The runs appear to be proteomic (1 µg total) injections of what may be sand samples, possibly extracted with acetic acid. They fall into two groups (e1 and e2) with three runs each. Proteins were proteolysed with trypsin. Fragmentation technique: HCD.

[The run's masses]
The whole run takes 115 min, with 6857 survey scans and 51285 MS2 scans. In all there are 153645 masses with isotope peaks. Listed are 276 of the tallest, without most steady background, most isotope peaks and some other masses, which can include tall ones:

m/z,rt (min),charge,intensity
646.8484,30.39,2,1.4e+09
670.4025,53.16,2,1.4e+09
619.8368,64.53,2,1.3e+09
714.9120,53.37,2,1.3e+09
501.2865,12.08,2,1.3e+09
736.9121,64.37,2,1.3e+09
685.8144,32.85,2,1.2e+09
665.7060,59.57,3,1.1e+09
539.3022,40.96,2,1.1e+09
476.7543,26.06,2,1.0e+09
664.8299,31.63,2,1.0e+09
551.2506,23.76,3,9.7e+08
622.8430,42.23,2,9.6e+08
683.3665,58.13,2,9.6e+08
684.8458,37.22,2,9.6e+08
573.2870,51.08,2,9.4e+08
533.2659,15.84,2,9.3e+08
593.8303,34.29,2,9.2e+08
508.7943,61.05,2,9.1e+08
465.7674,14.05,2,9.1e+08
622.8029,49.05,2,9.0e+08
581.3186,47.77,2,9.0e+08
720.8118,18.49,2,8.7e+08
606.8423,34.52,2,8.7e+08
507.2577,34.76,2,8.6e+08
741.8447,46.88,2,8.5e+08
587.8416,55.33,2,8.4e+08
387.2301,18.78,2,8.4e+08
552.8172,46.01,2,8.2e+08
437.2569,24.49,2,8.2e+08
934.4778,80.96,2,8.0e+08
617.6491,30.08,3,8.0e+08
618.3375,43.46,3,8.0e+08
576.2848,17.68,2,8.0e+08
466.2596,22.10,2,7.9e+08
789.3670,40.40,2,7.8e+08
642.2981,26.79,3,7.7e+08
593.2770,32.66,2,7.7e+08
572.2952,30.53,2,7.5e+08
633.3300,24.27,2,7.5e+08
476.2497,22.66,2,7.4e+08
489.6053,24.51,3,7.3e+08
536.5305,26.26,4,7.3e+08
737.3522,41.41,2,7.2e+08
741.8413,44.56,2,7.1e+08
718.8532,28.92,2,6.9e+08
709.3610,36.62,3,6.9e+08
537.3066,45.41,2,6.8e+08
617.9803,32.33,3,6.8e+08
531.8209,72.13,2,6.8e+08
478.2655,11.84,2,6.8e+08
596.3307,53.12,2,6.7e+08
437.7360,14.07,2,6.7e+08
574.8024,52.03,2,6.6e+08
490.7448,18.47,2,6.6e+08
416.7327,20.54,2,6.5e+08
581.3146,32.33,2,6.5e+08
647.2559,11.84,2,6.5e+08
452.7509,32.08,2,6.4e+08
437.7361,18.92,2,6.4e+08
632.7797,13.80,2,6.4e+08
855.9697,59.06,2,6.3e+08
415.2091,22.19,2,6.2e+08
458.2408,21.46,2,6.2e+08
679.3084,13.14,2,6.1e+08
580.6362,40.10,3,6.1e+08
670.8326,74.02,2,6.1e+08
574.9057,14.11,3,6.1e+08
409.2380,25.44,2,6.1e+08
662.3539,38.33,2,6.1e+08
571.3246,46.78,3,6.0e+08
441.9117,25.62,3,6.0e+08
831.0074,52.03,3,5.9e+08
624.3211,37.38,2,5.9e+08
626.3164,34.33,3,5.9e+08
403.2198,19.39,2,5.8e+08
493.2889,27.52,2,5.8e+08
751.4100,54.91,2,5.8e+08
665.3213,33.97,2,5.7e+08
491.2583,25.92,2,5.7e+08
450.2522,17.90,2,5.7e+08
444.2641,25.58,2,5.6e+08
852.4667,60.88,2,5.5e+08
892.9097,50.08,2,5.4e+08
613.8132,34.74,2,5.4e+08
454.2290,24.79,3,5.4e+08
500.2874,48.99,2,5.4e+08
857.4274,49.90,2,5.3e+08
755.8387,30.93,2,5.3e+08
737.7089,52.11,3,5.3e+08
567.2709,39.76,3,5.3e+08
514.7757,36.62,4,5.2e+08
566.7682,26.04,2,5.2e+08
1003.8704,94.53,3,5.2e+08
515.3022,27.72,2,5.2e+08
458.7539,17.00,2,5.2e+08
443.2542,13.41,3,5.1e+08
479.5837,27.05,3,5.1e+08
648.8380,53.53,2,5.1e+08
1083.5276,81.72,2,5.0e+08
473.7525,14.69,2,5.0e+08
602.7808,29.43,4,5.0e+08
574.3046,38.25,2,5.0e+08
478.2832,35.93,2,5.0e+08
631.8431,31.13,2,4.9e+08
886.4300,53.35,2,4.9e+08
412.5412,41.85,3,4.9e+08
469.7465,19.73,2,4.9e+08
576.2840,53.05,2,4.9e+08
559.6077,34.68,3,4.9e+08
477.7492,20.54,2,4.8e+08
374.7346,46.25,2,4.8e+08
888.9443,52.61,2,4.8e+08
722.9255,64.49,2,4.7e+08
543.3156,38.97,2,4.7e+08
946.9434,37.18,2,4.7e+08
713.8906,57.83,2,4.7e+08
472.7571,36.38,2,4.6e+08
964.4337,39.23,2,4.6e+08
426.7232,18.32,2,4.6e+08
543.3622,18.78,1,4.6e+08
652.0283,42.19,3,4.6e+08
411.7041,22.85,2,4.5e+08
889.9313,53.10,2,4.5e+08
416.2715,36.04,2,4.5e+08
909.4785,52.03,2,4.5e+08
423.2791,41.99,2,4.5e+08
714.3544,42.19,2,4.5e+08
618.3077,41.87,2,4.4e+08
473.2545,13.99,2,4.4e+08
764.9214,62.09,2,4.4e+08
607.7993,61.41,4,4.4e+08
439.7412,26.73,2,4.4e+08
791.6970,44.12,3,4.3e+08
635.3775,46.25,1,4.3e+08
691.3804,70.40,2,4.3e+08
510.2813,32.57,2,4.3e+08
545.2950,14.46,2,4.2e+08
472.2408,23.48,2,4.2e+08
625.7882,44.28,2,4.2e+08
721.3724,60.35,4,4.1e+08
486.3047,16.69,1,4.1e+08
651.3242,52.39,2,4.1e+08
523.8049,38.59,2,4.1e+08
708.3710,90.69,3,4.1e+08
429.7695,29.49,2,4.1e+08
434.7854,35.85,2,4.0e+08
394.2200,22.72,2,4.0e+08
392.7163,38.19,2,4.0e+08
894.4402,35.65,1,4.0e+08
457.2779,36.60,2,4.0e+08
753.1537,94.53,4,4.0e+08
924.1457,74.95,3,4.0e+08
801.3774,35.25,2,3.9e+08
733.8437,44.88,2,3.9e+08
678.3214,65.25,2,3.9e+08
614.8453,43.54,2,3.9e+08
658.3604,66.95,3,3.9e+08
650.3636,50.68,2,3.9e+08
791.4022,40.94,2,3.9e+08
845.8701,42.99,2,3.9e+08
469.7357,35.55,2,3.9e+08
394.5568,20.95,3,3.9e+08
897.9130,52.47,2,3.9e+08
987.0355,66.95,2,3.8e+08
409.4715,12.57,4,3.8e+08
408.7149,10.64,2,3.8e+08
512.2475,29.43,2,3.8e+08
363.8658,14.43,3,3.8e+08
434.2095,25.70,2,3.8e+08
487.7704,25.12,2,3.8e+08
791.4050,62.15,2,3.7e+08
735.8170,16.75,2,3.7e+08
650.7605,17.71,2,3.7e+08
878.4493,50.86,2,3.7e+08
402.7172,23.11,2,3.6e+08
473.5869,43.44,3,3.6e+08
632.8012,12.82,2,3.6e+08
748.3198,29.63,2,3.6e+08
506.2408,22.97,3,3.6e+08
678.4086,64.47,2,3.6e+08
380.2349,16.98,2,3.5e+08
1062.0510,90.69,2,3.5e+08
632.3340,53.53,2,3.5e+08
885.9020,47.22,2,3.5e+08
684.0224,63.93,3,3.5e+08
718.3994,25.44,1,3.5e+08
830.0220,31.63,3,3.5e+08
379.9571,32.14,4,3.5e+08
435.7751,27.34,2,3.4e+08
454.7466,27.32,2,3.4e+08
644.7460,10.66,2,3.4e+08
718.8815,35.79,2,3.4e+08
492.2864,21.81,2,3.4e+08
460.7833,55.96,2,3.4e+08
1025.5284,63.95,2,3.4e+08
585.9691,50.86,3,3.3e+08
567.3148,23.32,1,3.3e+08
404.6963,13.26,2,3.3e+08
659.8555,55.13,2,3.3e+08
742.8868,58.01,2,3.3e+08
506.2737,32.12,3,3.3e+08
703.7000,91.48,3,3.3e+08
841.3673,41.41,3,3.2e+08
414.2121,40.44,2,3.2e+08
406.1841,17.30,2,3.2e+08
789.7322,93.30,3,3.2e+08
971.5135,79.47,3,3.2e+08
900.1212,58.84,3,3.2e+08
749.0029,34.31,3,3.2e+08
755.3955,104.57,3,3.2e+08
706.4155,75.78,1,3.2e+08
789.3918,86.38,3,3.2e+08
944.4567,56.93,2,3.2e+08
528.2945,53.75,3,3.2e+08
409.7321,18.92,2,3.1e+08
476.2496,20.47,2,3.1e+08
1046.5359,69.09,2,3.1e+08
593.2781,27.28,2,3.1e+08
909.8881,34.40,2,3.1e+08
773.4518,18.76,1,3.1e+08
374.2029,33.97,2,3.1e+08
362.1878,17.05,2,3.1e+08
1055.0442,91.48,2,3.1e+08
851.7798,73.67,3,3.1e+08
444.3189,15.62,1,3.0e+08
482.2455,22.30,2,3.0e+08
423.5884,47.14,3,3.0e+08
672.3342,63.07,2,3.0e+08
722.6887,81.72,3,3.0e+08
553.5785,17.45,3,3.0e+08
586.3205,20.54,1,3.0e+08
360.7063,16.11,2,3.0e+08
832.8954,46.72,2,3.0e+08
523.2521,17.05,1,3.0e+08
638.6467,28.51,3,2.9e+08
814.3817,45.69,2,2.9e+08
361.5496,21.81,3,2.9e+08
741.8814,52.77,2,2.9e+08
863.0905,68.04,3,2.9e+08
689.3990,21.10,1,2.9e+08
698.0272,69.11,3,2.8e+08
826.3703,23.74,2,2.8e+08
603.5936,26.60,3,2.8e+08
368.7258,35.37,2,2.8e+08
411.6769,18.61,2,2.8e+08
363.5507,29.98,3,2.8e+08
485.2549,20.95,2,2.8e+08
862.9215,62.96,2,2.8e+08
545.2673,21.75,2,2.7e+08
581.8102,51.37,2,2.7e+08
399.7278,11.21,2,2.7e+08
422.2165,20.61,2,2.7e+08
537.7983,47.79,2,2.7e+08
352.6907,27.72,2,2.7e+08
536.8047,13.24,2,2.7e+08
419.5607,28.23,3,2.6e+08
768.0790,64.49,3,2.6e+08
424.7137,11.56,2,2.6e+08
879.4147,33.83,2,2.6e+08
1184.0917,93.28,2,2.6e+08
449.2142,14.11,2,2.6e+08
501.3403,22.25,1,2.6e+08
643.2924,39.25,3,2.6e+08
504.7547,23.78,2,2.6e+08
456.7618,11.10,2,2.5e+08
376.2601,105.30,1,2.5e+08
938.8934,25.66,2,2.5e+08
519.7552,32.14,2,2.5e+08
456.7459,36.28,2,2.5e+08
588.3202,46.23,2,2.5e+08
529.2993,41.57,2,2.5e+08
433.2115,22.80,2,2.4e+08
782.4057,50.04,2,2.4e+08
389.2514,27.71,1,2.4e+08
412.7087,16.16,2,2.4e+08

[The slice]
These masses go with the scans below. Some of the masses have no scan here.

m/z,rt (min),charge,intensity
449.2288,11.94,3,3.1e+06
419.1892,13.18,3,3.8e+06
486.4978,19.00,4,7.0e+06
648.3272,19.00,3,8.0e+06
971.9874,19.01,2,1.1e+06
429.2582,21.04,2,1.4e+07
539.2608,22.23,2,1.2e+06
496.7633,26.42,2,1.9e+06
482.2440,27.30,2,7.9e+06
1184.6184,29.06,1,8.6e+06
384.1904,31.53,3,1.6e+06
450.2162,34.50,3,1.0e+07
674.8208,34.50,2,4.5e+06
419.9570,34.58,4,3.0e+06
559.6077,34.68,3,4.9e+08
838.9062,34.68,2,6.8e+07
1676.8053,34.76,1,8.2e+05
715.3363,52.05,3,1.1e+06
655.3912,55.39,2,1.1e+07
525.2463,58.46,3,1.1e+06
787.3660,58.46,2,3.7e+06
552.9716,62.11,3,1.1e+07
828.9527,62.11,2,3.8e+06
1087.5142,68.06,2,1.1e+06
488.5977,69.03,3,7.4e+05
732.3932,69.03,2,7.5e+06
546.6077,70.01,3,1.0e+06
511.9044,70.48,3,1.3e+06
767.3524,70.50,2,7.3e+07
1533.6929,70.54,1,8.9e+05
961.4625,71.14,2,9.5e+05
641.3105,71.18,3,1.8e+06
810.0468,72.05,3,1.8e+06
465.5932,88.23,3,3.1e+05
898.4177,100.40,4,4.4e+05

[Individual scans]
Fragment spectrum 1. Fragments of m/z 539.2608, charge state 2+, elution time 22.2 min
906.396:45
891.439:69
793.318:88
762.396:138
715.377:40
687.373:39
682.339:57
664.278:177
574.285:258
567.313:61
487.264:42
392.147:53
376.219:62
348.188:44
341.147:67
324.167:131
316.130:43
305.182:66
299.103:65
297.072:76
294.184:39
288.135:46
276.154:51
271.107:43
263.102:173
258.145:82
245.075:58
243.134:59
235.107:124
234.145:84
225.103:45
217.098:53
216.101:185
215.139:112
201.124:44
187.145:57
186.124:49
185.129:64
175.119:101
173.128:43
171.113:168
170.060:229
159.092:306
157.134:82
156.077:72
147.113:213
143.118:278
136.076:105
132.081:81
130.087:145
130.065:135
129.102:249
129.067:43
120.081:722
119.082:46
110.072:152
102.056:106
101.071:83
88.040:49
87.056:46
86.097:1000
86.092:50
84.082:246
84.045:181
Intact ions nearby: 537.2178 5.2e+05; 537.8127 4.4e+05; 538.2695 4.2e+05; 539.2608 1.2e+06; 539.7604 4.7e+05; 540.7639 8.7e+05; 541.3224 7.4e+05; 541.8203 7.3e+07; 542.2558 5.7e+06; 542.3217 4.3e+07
First choice: WESAVEAASK (highly likely, 90%)
Assigned peaks: 147.113: y1; 234.145: y2; 305.182: y3; 376.219: y4; 762.396: y8; 891.439: y9; 316.130: b2; 129.102: y1-H2O; 130.087: y1-NH3; 288.135: a2; 84.045: E-H2O immonium; 84.082: K-NH3 immonium; 102.056: E immonium; 159.092: W immonium

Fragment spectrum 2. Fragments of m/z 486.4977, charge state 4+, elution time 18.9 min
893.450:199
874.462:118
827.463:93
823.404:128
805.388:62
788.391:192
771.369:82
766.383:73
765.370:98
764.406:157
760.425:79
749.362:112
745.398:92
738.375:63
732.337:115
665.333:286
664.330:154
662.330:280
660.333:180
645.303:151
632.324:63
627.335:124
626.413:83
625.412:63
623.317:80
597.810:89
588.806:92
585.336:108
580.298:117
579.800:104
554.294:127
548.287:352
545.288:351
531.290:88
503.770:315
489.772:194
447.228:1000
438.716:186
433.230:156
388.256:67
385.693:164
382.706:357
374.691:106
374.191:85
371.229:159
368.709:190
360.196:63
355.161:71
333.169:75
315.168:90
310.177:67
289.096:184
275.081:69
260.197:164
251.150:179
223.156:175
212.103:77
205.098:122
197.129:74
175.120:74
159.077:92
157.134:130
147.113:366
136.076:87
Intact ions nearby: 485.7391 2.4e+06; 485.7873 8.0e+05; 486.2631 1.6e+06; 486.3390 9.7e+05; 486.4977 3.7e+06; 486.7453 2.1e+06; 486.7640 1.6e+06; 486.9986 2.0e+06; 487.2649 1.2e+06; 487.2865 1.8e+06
First choice: KGELQAHEITSSNC[+57.0215]QIK (almost certain, 99%)
Assigned peaks: 147.113: y1; 260.197: y2; 388.256: y3; 548.287: y4; 662.330: y5; 749.362: y6; 315.168: b3; 764.406: b7; 382.706: b7++; 893.450: b8; 447.228: b8++; 503.770: b9++; 554.294: b10++; 597.810: b11++; 371.229: y3-NH3; 645.303: y5-NH3; 732.337: y6-NH3; 374.191: b7-NH3++; 438.716: b8-NH3++; 545.288: b10-H2O++; 588.806: b11-H2O++; 632.324: b12-H2O++; 275.081: int(NC[+57.0215]); 289.096: int(C[+57.0215]Q)

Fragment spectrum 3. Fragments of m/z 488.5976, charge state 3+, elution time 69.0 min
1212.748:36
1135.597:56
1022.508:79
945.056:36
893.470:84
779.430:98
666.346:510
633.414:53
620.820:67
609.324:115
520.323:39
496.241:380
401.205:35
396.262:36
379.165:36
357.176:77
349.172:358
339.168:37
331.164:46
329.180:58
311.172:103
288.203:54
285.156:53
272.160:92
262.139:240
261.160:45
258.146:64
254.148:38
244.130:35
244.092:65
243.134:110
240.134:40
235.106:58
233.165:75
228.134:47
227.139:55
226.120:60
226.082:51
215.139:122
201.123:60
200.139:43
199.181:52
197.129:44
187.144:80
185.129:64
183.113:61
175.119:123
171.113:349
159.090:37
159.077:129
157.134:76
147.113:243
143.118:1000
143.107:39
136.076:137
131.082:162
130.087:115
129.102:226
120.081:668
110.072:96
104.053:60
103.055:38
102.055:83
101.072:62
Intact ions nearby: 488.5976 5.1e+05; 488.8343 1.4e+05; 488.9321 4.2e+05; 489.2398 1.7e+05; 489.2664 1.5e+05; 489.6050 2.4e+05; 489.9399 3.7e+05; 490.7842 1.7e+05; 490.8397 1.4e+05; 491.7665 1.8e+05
First choice: GLSALENLGLFSDK (almost certain, 99%)
Assigned peaks: 147.113: y1; 262.139: y2; 349.172: y3; 496.241: y4; 609.324: y5; 666.346: y6; 779.430: y7; 893.470: y8; 1022.508: y9; 1135.597: y10; 171.113: b2; 258.146: b3; 329.180: b4; 129.102: y1-H2O; 130.087: y1-NH3; 244.130: y2-H2O; 331.164: y3-H2O; 240.134: b3-H2O; 311.172: b4-H2O; 143.118: a2; 131.082: int(SA-CO); 157.134: int(AL-CO); 159.077: int(SA); 183.113: int(LS-H2O); 185.129: int(AL); 200.139: int(NL-CO); 201.123: int(LS); 215.139: int(LE-CO); 226.082: int(EN-H2O); 228.134: int(NL); 233.165: int(LF-CO); 235.106: int(FS); 243.134: int(LE); 244.092: int(EN); 254.148: int(LSA-H2O); 261.160: int(LF); 272.160: int(LSA); 285.156: int(NLG); 339.168: int(LEN-H2O); 357.176: int(LEN); 401.205: int(SALE); 102.055: E immonium; 120.081: F immonium

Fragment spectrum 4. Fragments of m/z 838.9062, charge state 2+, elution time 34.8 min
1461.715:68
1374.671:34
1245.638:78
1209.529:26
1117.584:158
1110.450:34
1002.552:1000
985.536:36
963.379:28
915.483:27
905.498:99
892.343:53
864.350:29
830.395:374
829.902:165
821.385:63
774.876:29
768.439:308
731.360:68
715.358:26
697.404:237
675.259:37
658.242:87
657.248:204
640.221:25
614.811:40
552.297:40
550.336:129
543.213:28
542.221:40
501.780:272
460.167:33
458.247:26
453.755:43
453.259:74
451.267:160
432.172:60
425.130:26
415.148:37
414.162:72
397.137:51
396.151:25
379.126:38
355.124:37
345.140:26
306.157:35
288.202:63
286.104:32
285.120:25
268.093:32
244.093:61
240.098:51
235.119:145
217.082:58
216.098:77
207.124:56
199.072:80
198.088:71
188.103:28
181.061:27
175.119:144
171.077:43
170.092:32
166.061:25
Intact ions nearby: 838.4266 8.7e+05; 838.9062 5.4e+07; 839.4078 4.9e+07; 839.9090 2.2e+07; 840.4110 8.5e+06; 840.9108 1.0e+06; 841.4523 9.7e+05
First choice: QSSEQDPHAFVYIR (almost certain, 99%)
Assigned peaks: 175.119: y1; 288.202: y2; 451.267: y3; 550.336: y4; 697.404: y5; 768.439: y6; 905.498: y7; 453.259: y7++; 1002.552: y8; 501.780: y8++; 1117.584: y9; 1245.638: y10; 1374.671: y11; 1461.715: y12; 731.360: y12++; 774.876: y13++; 216.098: b2; 432.172: b4; 675.259: b6; 614.811: y10-NH3++; 198.088: b2-H2O; 199.072: b2-NH3; 285.120: b3-H2O; 286.104: b3-NH3; 414.162: b4-H2O; 415.148: b4-NH3; 542.221: b5-H2O; 657.248: b6-H2O; 892.343: b8-NH3; 963.379: b9-NH3; 1110.450: b10-NH3; 188.103: a2; 829.902: precursor-H2O++; 830.395: precursor-NH3++; 207.124: int(PH-CO); 217.082: int(SE); 235.119: int(PH); 244.093: int(QD); 306.157: int(PHA); 345.140: int(SEQ); 460.167: int(SEQD); 552.297: int(PHAFV); 715.358: int(PHAFVY)

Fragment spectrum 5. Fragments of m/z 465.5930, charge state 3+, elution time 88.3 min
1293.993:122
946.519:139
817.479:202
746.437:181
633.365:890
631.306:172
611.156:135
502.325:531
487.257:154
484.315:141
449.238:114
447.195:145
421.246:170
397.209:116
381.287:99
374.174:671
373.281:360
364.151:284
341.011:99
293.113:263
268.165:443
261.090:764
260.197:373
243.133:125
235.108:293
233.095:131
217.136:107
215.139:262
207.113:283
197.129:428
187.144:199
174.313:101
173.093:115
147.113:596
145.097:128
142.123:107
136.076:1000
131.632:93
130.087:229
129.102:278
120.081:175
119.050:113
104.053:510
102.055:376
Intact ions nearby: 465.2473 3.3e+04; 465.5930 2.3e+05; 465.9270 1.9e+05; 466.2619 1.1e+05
First choice: ITAYEALMELIK (almost certain, 99%)
Assigned peaks: 147.113: y1; 260.197: y2; 373.281: y3; 187.144: y3++; 502.325: y4; 633.365: y5; 817.479: y7; 946.519: y8; 215.139: b2; 449.238: b4; 129.102: y1-H2O; 130.087: y1-NH3; 484.315: y4-H2O; 197.129: b2-H2O; 268.165: b3-H2O; 631.306: b6-H2O; 421.246: a4; 145.097: int(TA-CO); 173.093: int(TA); 207.113: int(AY-CO); 233.095: int(ME-CO); 235.108: int(AY); 243.133: int(EL); 261.090: int(ME); 293.113: int(YE); 364.151: int(AYE); 374.174: int(LME); 487.257: int(LMEL); 102.055: E immonium; 104.053: M immonium; 136.076: Y immonium

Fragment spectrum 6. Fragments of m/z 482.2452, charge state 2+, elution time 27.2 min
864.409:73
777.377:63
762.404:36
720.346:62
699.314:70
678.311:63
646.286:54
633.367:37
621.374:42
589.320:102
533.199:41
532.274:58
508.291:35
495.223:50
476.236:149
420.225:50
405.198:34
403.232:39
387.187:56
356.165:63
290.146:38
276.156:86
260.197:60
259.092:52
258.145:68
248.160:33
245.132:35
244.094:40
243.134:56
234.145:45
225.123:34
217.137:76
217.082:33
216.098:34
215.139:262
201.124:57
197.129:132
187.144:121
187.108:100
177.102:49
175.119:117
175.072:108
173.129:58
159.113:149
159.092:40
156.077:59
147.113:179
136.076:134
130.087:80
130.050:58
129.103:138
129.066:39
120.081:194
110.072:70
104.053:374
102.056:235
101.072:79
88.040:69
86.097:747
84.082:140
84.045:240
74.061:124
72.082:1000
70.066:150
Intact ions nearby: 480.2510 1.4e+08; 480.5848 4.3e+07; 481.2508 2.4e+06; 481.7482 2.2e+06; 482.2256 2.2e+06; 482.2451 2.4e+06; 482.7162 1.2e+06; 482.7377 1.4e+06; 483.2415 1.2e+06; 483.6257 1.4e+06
First choice: VSVEEWSK (highly likely, 95%)
Assigned peaks: 147.113: y1; 234.145: y2; 420.225: y3; 678.311: y5; 777.377: y6; 864.409: y7; 187.108: b2; 129.103: y1-H2O; 130.087: y1-NH3; 159.113: a2; 72.082: V immonium; 84.045: E-H2O immonium; 84.082: K-NH3 immonium; 102.056: E immonium; 159.092: W immonium

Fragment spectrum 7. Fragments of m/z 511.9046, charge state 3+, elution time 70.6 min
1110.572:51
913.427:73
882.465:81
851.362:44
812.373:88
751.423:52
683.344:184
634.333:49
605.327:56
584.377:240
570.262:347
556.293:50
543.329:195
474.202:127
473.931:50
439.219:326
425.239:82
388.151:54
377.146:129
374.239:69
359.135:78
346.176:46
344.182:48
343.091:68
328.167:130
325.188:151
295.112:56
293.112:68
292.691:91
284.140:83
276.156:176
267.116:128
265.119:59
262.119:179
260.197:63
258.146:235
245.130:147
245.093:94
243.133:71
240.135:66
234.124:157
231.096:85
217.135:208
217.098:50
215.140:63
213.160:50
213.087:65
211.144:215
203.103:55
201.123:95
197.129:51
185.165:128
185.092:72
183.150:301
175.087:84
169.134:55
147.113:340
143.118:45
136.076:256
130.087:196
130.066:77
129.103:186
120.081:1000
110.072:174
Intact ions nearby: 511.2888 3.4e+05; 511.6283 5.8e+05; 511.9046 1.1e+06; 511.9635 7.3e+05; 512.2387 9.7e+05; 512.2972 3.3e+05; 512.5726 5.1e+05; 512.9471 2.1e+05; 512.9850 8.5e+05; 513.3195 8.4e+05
First choice: NFDPFTELMYEK (almost certain, 99%)
Assigned peaks: 147.113: y1; 276.156: y2; 439.219: y3; 570.262: y4; 683.344: y5; 913.427: y7; 262.119: b2; 377.146: b3; 474.202: b4; 851.362: b7; 129.103: y1-H2O; 130.087: y1-NH3; 258.146: y2-H2O; 130.066: y2-NH3++; 245.093: b2-NH3; 359.135: b3-H2O; 234.124: a2; 185.092: int(DP-CO); 203.103: int(TE-CO); 213.087: int(DP); 215.140: int(EL-CO); 217.135: int(PF-CO); 231.096: int(TE); 243.133: int(EL); 245.130: int(PF); 265.119: int(YE-CO); 267.116: int(MY-CO); 293.112: int(YE); 295.112: int(MY); 328.167: int(PFT-H2O); 344.182: int(TEL); 346.176: int(PFT); 120.081: F immonium; 136.076: Y immonium
Looks chimeric with: LPLVDIMAHPWIK, 3+, precursor 511.63. Ions: 211.144: b2; 260.197: y2; 543.329: y4; 751.423: y6; 882.465: y7; 1110.572: y9

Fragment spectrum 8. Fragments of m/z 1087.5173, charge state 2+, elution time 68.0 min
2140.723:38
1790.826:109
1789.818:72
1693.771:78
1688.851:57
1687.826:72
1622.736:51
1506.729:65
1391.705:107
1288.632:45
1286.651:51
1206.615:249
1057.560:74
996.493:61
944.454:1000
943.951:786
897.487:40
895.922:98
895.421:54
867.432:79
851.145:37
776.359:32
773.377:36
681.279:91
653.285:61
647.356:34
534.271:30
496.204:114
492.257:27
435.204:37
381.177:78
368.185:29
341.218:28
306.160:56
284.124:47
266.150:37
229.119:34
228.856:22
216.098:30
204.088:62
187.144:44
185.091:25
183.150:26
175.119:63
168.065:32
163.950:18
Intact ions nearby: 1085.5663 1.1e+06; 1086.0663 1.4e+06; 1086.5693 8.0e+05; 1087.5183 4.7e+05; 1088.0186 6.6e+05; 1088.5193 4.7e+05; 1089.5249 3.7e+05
First choice: WTPPADDGGAPIEGYLVEMR (almost certain, 99%)
Assigned peaks: 175.119: y1; 306.160: y2; 435.204: y3; 534.271: y4; 647.356: y5; 867.432: y7; 996.493: y8; 1206.615: y10; 1391.705: y13; 1506.729: y14; 1789.818: y17; 895.421: y17++; 943.951: y18++; 1622.736: b16-H2O; 229.119: int(VE); 266.150: int(PPA); 284.124: int(PAD); 381.177: int(PPAD); 496.204: int(PPADD); 895.922: y17++ iso1; 944.454: y18++ iso1; 1790.826: y17 iso1

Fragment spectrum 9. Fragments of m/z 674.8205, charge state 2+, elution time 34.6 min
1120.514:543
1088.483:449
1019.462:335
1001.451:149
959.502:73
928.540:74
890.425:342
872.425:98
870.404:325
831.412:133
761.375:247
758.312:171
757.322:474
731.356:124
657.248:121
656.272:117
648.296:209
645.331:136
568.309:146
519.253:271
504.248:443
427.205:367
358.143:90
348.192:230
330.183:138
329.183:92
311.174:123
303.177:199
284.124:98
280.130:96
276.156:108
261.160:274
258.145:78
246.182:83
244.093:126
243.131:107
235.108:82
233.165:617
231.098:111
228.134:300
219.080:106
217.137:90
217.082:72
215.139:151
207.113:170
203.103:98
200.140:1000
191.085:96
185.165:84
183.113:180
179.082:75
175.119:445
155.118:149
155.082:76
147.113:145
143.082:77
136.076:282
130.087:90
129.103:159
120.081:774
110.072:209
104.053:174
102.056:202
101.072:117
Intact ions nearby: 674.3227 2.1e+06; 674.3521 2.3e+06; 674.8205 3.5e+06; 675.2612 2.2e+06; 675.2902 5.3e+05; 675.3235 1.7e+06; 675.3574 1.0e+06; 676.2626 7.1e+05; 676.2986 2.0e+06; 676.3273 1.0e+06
First choice: LFSMITNDHDR (almost certain, 99%)
Assigned peaks: 175.119: y1; 427.205: y3; 656.272: y5; 757.322: y6; 870.404: y7; 1001.451: y8; 1088.483: y9; 261.160: b2; 348.192: b3; 330.183: b3-H2O; 233.165: a2; 311.174: int(ITN-H2O); 329.183: int(ITN); 104.053: M immonium; 110.072: H immonium; 120.081: F immonium

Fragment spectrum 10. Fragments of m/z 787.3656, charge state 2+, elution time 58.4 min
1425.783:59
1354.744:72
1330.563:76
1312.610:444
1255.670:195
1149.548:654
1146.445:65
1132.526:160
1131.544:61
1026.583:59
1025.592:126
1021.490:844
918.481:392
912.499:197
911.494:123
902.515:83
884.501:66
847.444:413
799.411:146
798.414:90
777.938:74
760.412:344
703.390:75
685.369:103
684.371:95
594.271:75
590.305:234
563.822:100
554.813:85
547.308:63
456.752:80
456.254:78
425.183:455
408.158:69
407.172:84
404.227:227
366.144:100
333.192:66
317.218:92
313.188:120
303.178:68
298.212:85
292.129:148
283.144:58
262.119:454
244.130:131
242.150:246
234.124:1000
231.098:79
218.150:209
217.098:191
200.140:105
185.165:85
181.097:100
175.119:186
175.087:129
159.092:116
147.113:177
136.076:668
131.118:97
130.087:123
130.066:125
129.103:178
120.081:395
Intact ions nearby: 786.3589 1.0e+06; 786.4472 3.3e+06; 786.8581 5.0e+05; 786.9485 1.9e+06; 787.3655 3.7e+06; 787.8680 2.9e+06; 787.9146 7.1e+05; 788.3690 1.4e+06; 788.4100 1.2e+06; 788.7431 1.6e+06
First choice: NFYQCASGLWTQR (almost certain, 99%)
Assigned peaks: 175.119: y1; 303.178: y2; 404.227: y3; 590.305: y4; 703.390: y5; 760.412: y6; 847.444: y7; 918.481: y8; 1021.490: y9; 1149.548: y10; 1312.610: y11; 262.119: b2; 425.183: b3; 1131.544: y10-H2O; 1132.526: y10-NH3; 407.172: b3-H2O; 408.158: b3-NH3; 234.124: a2; 292.129: int(YQ); 120.081: F immonium; 136.076: Y immonium; 159.092: W immonium

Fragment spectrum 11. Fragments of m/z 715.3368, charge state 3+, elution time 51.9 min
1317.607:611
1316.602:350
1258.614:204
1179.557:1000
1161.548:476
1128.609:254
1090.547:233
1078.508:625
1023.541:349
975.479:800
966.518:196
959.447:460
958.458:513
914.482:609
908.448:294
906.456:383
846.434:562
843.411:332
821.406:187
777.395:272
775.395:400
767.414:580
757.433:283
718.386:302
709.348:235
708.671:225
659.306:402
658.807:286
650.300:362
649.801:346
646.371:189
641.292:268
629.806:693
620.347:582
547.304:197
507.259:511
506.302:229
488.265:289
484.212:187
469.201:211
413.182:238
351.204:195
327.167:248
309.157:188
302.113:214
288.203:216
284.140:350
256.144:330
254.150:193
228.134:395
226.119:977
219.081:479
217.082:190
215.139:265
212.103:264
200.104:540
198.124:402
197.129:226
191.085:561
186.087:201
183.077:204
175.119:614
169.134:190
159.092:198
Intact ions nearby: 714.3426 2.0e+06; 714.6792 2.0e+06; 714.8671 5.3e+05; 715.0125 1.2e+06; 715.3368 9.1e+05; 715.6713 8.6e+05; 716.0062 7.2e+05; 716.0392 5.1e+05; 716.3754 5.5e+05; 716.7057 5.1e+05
First choice: SMANAGPNTNGSQFFLC[+57.0215]TVK (highly likely, 90%)
Assigned peaks: 507.259: y4; 620.347: y5; 767.414: y6; 914.482: y7; 219.081: b2; 191.085: a2

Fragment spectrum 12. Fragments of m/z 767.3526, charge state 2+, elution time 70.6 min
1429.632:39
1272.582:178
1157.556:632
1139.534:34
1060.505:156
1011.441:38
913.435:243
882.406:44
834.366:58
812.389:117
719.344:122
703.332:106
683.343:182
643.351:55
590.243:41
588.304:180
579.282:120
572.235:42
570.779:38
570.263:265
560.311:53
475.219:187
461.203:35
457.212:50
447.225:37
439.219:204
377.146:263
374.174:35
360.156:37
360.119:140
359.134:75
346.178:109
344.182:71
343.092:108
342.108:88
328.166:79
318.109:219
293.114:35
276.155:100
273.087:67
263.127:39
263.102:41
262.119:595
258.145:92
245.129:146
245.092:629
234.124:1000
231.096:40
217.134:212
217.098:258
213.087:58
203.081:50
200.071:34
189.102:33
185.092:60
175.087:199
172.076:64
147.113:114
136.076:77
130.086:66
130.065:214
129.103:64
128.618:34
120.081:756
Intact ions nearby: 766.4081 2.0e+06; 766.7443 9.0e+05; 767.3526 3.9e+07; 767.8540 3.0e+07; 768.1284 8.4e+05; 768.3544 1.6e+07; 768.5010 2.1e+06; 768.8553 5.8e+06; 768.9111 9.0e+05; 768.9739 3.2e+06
The same neutral mass as scan 7, at another charge and at about the same time. The peaks in common include scan 7's b2, b3, y1, y2, y3, y4, y5 and y7.
First choice: NFDPFTELMYEK (almost certain, 99%)
Assigned peaks: 147.113: y1; 276.155: y2; 439.219: y3; 570.263: y4; 683.343: y5; 812.389: y6; 913.435: y7; 1060.505: y8; 1157.556: y9; 579.282: y9++; 1272.582: y10; 262.119: b2; 377.146: b3; 129.103: y1-H2O; 130.086: y1-NH3; 258.145: y2-H2O; 245.092: b2-NH3; 359.134: b3-H2O; 360.119: b3-NH3; 234.124: a2; 185.092: int(DP-CO); 213.087: int(DP); 217.134: int(PF-CO); 231.096: int(TE); 245.129: int(PF); 263.102: int(FD); 293.114: int(YE); 328.166: int(PFT-H2O); 344.182: int(TEL); 346.178: int(PFT); 360.156: int(FDP); 374.174: int(ELM); 461.203: int(DPFT); 475.219: int(PFTE); 588.304: int(PFTEL); 719.344: int(PFTELM); 120.081: F immonium; 136.076: Y immonium

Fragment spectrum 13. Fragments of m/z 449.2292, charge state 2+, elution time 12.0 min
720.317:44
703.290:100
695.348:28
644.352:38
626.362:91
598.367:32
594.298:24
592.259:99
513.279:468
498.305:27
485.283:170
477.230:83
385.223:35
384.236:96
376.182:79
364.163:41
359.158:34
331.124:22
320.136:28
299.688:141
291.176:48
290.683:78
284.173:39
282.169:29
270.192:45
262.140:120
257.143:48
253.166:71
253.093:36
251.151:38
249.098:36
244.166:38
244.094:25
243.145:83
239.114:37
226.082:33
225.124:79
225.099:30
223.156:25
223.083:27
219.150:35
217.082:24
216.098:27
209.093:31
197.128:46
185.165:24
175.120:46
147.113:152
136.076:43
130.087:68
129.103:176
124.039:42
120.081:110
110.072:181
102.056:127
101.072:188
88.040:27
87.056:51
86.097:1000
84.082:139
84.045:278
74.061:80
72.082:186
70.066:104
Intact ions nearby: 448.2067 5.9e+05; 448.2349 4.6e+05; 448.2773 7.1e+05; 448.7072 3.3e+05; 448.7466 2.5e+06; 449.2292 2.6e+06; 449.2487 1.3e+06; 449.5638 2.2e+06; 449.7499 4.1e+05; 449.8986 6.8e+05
First choice: unassigned

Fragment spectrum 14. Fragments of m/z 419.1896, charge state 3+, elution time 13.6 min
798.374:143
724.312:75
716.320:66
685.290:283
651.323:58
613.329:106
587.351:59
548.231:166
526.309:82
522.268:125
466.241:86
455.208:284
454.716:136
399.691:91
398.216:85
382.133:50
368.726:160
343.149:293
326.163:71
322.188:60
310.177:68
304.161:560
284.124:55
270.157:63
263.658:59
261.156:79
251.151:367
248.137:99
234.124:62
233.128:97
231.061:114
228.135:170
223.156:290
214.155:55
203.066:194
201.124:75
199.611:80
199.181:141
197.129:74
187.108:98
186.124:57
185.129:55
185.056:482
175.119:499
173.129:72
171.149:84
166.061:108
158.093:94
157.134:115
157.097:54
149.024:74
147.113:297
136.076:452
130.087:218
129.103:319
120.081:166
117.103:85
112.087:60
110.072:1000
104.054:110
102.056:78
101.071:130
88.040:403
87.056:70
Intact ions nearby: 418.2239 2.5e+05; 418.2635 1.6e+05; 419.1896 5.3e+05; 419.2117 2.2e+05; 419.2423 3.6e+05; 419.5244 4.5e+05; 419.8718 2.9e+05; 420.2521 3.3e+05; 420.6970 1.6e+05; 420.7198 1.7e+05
First choice: DDVQLHEDER (almost certain, 99%)
Assigned peaks: 175.119: y1; 304.161: y2; 548.231: y4; 685.290: y5; 343.149: y5++; 798.374: y6; 399.691: y6++; 231.061: b2; 158.093: y1-NH3; 454.716: y7-H2O++; 455.208: y7-NH3++; 88.040: a1; 203.066: a2; 223.156: int(LH-CO); 228.135: int(VQ); 251.151: int(LH); 382.133: int(HED); 101.071: Q immonium; 102.056: E immonium; 110.072: H immonium; 112.087: R-NH3 immonium

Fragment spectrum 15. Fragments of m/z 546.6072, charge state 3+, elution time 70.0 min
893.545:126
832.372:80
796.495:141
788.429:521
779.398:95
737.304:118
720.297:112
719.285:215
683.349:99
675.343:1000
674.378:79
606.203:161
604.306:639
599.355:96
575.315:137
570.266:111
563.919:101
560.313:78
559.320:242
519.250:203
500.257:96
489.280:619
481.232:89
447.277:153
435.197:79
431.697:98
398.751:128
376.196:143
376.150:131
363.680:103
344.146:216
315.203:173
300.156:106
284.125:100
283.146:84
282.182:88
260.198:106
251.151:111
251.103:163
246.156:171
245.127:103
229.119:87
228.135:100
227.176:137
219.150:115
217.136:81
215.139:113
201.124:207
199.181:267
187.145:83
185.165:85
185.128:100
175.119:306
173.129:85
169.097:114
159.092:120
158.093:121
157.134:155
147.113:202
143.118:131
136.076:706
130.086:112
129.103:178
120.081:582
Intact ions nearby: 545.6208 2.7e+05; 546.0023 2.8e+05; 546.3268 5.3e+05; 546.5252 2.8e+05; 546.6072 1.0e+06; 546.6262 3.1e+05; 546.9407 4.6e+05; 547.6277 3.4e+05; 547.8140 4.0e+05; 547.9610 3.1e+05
First choice: LDDYETILADLNSR (almost certain, 99%)
Assigned peaks: 175.119: y1; 376.196: y3; 489.280: y4; 604.306: y5; 675.343: y6; 788.429: y7; 229.119: b2; 344.146: b3; 737.304: b6; 158.093: y1-NH3; 245.127: y2-NH3; 719.285: b6-H2O; 832.372: b7-H2O; 201.124: a2; 157.134: int(LA-CO); 185.128: int(LA); 187.145: int(TI-CO); 199.181: int(IL-CO); 215.139: int(TI); 227.176: int(IL); 228.135: int(LN); 300.156: int(LAD); 136.076: Y immonium

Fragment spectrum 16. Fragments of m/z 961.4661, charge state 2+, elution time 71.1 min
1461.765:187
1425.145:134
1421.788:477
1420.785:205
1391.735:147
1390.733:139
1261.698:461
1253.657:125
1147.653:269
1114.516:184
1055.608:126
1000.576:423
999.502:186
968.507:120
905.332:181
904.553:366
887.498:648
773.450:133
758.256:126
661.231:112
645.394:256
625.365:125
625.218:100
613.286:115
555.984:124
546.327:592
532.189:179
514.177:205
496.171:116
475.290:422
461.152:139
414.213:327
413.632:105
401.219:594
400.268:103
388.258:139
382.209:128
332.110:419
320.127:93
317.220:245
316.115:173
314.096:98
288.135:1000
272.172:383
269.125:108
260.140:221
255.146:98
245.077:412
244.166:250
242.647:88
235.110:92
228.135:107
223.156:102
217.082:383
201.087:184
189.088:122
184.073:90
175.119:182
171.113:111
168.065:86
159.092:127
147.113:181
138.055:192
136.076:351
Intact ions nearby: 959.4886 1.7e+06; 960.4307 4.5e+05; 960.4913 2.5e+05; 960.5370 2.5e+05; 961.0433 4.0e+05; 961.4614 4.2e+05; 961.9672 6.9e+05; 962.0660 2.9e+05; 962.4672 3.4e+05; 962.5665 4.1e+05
First choice: SEDEAENFINQVASAGLK (almost certain, 99%)
Assigned peaks: 147.113: y1; 317.220: y3; 388.258: y4; 475.290: y5; 546.327: y6; 645.394: y7; 773.450: y8; 887.498: y9; 1000.576: y10; 1147.653: y11; 1261.698: y12; 1390.733: y13; 1461.765: y14; 217.082: b2; 332.110: b3; 461.152: b4; 532.189: b5; 661.231: b6; 314.096: b3-H2O; 514.177: b5-H2O; 758.256: b7-NH3; 905.332: b8-NH3; 189.088: a2; 171.113: int(VA); 201.087: int(EA); 228.135: int(IN); 245.077: int(ED); 316.115: int(DEA); 1391.735: y13 iso1

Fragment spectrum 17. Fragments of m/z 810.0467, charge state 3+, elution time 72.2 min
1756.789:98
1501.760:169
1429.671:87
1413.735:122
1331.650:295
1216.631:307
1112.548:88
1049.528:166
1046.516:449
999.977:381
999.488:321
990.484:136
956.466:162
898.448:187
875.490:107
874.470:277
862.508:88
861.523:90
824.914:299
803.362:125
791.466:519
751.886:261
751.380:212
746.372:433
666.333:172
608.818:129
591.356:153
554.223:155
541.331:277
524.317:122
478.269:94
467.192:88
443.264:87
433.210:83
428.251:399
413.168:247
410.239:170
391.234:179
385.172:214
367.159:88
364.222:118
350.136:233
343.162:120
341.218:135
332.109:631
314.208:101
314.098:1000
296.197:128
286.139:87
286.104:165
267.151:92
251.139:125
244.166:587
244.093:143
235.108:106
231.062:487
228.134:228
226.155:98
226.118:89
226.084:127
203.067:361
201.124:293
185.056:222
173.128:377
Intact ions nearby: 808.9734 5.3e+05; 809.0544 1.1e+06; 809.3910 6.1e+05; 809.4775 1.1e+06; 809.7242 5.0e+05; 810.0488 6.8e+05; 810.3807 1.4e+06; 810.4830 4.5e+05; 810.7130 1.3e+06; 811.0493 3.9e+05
First choice: DDTVSDFFGIDGIGDKPEEFPK (almost certain, 99%)
Assigned peaks: 244.166: y2; 391.234: y3; 746.372: y6; 874.470: y7; 1046.516: y9; 1216.631: y11; 608.818: y11++; 1331.650: y12; 666.333: y12++; 1501.760: y14; 751.380: y14++; 824.914: y15++; 898.448: y16++; 999.488: y18++; 231.062: b2; 332.109: b3; 226.155: y2-H2O; 990.484: y18-H2O++; 314.098: b3-H2O; 413.168: b4-H2O; 203.067: a2; 173.128: int(TV-CO); 201.124: int(TV); 228.134: int(GIG); 286.139: int(GID); 343.162: int(GIDG); 350.136: int(SDF); 433.210: int(FGID); 467.192: int(DFFG); 751.886: y14++ iso1

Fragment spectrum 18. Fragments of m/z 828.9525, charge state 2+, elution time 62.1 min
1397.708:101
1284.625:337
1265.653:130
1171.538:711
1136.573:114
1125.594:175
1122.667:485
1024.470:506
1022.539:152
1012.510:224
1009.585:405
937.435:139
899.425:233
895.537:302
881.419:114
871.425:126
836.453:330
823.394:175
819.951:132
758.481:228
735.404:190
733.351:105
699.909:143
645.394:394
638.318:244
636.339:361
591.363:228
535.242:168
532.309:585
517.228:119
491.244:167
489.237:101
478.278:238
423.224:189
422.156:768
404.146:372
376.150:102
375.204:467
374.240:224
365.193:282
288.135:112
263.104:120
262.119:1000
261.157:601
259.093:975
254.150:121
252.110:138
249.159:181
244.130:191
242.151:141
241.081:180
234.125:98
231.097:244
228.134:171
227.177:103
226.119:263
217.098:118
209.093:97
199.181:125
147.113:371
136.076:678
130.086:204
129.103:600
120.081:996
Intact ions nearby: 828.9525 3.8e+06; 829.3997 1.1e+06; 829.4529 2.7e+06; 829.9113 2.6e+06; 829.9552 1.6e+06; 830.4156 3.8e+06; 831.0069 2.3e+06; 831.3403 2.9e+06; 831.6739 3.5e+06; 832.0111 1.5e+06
First choice: EEYILNHLIGTLNK (almost certain, 99%)
Assigned peaks: 147.113: y1; 261.157: y2; 374.240: y3; 532.309: y5; 645.394: y6; 758.481: y7; 895.537: y8; 1009.585: y9; 1122.667: y10; 699.909: y12++; 259.093: b2; 422.156: b3; 535.242: b4; 899.425: b7; 1012.510: b8; 1125.594: b9; 129.103: y1-H2O; 130.086: y1-NH3; 244.130: y2-NH3; 241.081: b2-H2O; 404.146: b3-H2O; 517.228: b4-H2O; 881.419: b7-H2O; 1265.653: b11-H2O; 231.097: a2; 819.951: precursor-H2O++; 199.181: int(IL-CO); 227.177: int(IL); 228.134: int(LN); 252.110: int(NH); 365.193: int(LNH); 478.278: int(ILNH); 136.076: Y immonium
Looks chimeric with: FNLLFSNGQFGESAK, 2+, precursor 829.92. Ions: 262.119: b2; 375.204: b3; 491.244: y5; 638.318: y6; 823.394: y8; 937.435: y9; 1024.470: y10; 1171.538: y11; 1284.625: y12; 1397.708: y13

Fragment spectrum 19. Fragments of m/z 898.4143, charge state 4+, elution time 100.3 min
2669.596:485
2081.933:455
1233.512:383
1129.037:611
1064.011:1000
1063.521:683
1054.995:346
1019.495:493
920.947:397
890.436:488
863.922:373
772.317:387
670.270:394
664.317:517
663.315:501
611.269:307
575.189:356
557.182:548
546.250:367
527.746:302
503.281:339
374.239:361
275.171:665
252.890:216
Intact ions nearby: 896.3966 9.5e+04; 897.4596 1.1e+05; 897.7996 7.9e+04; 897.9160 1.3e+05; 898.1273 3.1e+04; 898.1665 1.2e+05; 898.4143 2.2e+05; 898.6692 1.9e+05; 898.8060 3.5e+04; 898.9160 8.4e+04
First choice: ENSDEITSLDEVMDAVGEHLQASVENLC[+57.0215]EVGAK at M+2 (highly likely, 90%)
Assigned peaks: 275.171: y3; 374.239: y4; 503.281: y5; 663.315: y6; 890.436: y8; 1019.495: y9; 920.947: y17++; 1063.521: y20++; 1129.037: y21++; 575.189: b5; 1233.512: b11; 1054.995: y20-NH3++; 557.182: b5-H2O; 670.270: b6-H2O; 664.317: y6 iso1

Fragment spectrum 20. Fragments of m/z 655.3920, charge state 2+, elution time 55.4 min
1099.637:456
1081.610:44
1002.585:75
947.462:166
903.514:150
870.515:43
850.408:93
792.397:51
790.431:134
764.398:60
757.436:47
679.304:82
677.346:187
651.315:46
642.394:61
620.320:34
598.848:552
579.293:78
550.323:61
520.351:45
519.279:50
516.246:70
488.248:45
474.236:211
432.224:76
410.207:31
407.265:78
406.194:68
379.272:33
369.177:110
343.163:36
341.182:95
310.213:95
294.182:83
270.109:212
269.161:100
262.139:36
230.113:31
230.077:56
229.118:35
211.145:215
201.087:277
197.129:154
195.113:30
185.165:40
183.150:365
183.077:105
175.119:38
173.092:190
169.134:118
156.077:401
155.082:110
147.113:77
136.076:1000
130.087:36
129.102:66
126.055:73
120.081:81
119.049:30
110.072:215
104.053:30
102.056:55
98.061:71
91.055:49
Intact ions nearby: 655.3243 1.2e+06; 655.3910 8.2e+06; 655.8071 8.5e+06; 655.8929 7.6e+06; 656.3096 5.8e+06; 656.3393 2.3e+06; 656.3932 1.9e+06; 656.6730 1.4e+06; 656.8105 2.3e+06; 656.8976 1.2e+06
First choice: LPPVLLGTLGSDK (almost certain, 99%)
Assigned peaks: 147.113: y1; 262.139: y2; 406.194: y4; 519.279: y5; 620.320: y6; 677.346: y7; 790.431: y8; 903.514: y9; 1002.585: y10; 1099.637: y11; 550.323: y11++; 598.848: y12++; 211.145: b2; 407.265: b4; 520.351: b5; 129.102: y1-H2O; 130.087: y1-NH3; 183.150: a2; 379.272: a4; 294.182: int(PPV); 310.213: int(PVL)

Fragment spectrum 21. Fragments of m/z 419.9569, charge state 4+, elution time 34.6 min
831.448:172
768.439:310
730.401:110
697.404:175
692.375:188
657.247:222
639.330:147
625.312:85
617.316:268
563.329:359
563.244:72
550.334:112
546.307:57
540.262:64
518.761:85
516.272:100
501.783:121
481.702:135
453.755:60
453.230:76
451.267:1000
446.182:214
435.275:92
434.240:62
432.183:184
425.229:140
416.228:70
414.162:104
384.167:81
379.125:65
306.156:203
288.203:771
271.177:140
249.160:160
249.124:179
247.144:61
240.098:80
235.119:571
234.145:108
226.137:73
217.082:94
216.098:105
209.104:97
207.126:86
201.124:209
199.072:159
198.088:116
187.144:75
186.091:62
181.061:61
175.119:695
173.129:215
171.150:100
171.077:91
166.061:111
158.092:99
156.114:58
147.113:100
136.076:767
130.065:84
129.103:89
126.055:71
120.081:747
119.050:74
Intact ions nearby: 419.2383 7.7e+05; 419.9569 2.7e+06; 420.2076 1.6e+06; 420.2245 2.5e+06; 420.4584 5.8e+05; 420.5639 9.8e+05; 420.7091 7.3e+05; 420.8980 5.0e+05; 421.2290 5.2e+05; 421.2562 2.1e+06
The same neutral mass as scan 4, at another charge and at about the same time. Shared peaks include scan 4's b2, y1, y2, y3, y4, y5, y6 and y8++.
First choice: QSSEQDPHAFVYIR (almost certain, 99%)
Assigned peaks: 175.119: y1; 288.203: y2; 451.267: y3; 226.137: y3++; 550.334: y4; 697.404: y5; 768.439: y6; 501.783: y8++; 216.098: b2; 158.092: y1-NH3; 271.177: y2-NH3; 434.240: y3-NH3; 198.088: b2-H2O; 199.072: b2-NH3; 414.162: b4-H2O; 657.247: b6-H2O; 446.182: b8-H2O++; 481.702: b9-H2O++; 207.126: int(PH-CO); 209.104: int(HA); 217.082: int(SE); 235.119: int(PH); 247.144: int(FV); 306.156: int(PHA); 120.081: F immonium; 136.076: Y immonium
Looks chimeric with: VESLTITFHGR, 3+, precursor 420.56. Ions: 516.272: y4; 617.316: y5; 730.401: y6; 831.448: y7

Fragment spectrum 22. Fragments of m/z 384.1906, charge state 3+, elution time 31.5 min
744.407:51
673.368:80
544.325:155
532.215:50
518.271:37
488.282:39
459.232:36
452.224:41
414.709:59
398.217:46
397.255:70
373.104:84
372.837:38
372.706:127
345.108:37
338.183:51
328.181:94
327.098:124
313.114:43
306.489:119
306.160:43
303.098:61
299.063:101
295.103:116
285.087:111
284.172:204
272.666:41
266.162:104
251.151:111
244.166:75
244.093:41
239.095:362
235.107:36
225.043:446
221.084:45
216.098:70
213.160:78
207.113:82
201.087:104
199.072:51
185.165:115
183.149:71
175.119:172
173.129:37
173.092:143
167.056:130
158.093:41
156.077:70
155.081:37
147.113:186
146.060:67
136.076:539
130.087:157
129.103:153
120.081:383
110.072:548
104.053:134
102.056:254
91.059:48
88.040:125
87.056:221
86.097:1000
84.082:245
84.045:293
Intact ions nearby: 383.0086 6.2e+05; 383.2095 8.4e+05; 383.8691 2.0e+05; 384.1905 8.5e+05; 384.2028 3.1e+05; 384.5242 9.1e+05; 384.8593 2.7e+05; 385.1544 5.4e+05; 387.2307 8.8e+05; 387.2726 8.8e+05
First choice: NEYAEFLHK (almost certain, 99%)
Assigned peaks: 147.113: y1; 284.172: y2; 397.255: y3; 544.325: y4; 272.666: y4++; 673.368: y5; 744.407: y6; 372.706: y6++; 244.093: b2; 129.103: y1-H2O; 130.087: y1-NH3; 266.162: y2-H2O; 328.181: y5-H2O++; 87.056: a1; 216.098: a2; 173.092: int(AE-CO); 201.087: int(AE); 207.113: int(YA-CO); 235.107: int(YA); 251.151: int(LH); 398.217: int(FLH); 84.045: E-H2O immonium; 84.082: K-NH3 immonium; 86.097: L/I immonium; 102.056: E immonium; 110.072: H immonium; 120.081: F immonium; 136.076: Y immonium

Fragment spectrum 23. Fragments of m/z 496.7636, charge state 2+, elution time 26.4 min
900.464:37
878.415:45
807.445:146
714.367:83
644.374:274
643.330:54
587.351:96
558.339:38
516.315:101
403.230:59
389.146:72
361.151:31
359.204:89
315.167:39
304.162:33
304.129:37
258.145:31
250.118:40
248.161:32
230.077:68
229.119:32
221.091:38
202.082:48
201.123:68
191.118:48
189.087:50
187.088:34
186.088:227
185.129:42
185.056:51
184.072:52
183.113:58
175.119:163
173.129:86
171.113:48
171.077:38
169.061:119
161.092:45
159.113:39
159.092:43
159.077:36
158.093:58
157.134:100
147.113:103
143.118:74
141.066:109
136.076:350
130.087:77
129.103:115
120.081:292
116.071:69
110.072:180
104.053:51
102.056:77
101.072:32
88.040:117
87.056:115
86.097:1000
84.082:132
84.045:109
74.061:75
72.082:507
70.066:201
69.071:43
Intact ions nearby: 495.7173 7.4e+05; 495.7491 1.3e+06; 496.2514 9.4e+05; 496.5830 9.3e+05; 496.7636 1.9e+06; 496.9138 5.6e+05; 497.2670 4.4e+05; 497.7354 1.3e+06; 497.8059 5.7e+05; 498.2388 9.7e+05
First choice: ANYGALVER (almost certain, 99%)
Assigned peaks: 175.119: y1; 304.162: y2; 403.230: y3; 516.315: y4; 587.351: y5; 644.374: y6; 807.445: y7; 186.088: b2; 169.061: b2-NH3; 389.146: b4-NH3; 158.093: a2; 157.134: int(AL-CO); 185.129: int(AL); 201.123: int(VE-CO); 221.091: int(YG); 229.119: int(VE); 72.082: V immonium; 84.045: E-H2O immonium; 86.097: L/I immonium; 87.056: N immonium; 102.056: E immonium; 136.076: Y immonium

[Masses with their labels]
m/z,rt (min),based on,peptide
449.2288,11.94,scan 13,unassigned
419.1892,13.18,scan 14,DDVQLHEDER
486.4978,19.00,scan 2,KGELQAHEITSSNC[+57.0215]QIK
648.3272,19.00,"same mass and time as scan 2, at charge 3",KGELQAHEITSSNC[+57.0215]QIK
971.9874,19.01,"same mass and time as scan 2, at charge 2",KGELQAHEITSSNC[+57.0215]QIK
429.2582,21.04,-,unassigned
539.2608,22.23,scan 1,WESAVEAASK
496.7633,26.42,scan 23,ANYGALVER
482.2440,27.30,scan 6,VSVEEWSK
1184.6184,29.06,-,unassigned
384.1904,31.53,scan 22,NEYAEFLHK
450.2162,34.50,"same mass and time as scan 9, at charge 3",LFSMITNDHDR
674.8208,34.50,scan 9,LFSMITNDHDR
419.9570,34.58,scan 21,QSSEQDPHAFVYIR
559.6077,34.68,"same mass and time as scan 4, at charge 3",QSSEQDPHAFVYIR
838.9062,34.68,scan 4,QSSEQDPHAFVYIR
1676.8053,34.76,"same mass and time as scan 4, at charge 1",QSSEQDPHAFVYIR
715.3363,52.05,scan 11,SMANAGPNTNGSQFFLC[+57.0215]TVK
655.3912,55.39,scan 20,LPPVLLGTLGSDK
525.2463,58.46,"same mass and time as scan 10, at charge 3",NFYQCASGLWTQR
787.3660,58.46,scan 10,NFYQCASGLWTQR
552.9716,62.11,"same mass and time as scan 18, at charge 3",EEYILNHLIGTLNK
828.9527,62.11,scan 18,EEYILNHLIGTLNK
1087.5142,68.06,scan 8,WTPPADDGGAPIEGYLVEMR
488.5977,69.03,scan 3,GLSALENLGLFSDK
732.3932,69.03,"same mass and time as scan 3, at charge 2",GLSALENLGLFSDK
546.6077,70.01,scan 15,LDDYETILADLNSR
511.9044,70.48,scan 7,NFDPFTELMYEK
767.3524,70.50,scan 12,NFDPFTELMYEK
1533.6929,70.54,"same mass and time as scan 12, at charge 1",NFDPFTELMYEK
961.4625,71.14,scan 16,SEDEAENFINQVASAGLK
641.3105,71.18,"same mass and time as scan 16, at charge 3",SEDEAENFINQVASAGLK
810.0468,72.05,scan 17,DDTVSDFFGIDGIGDKPEEFPK
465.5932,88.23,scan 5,ITAYEALMELIK
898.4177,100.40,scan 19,ENSDEITSLDEVMDAVGEHLQASVENLC[+57.0215]EVGAK at M+2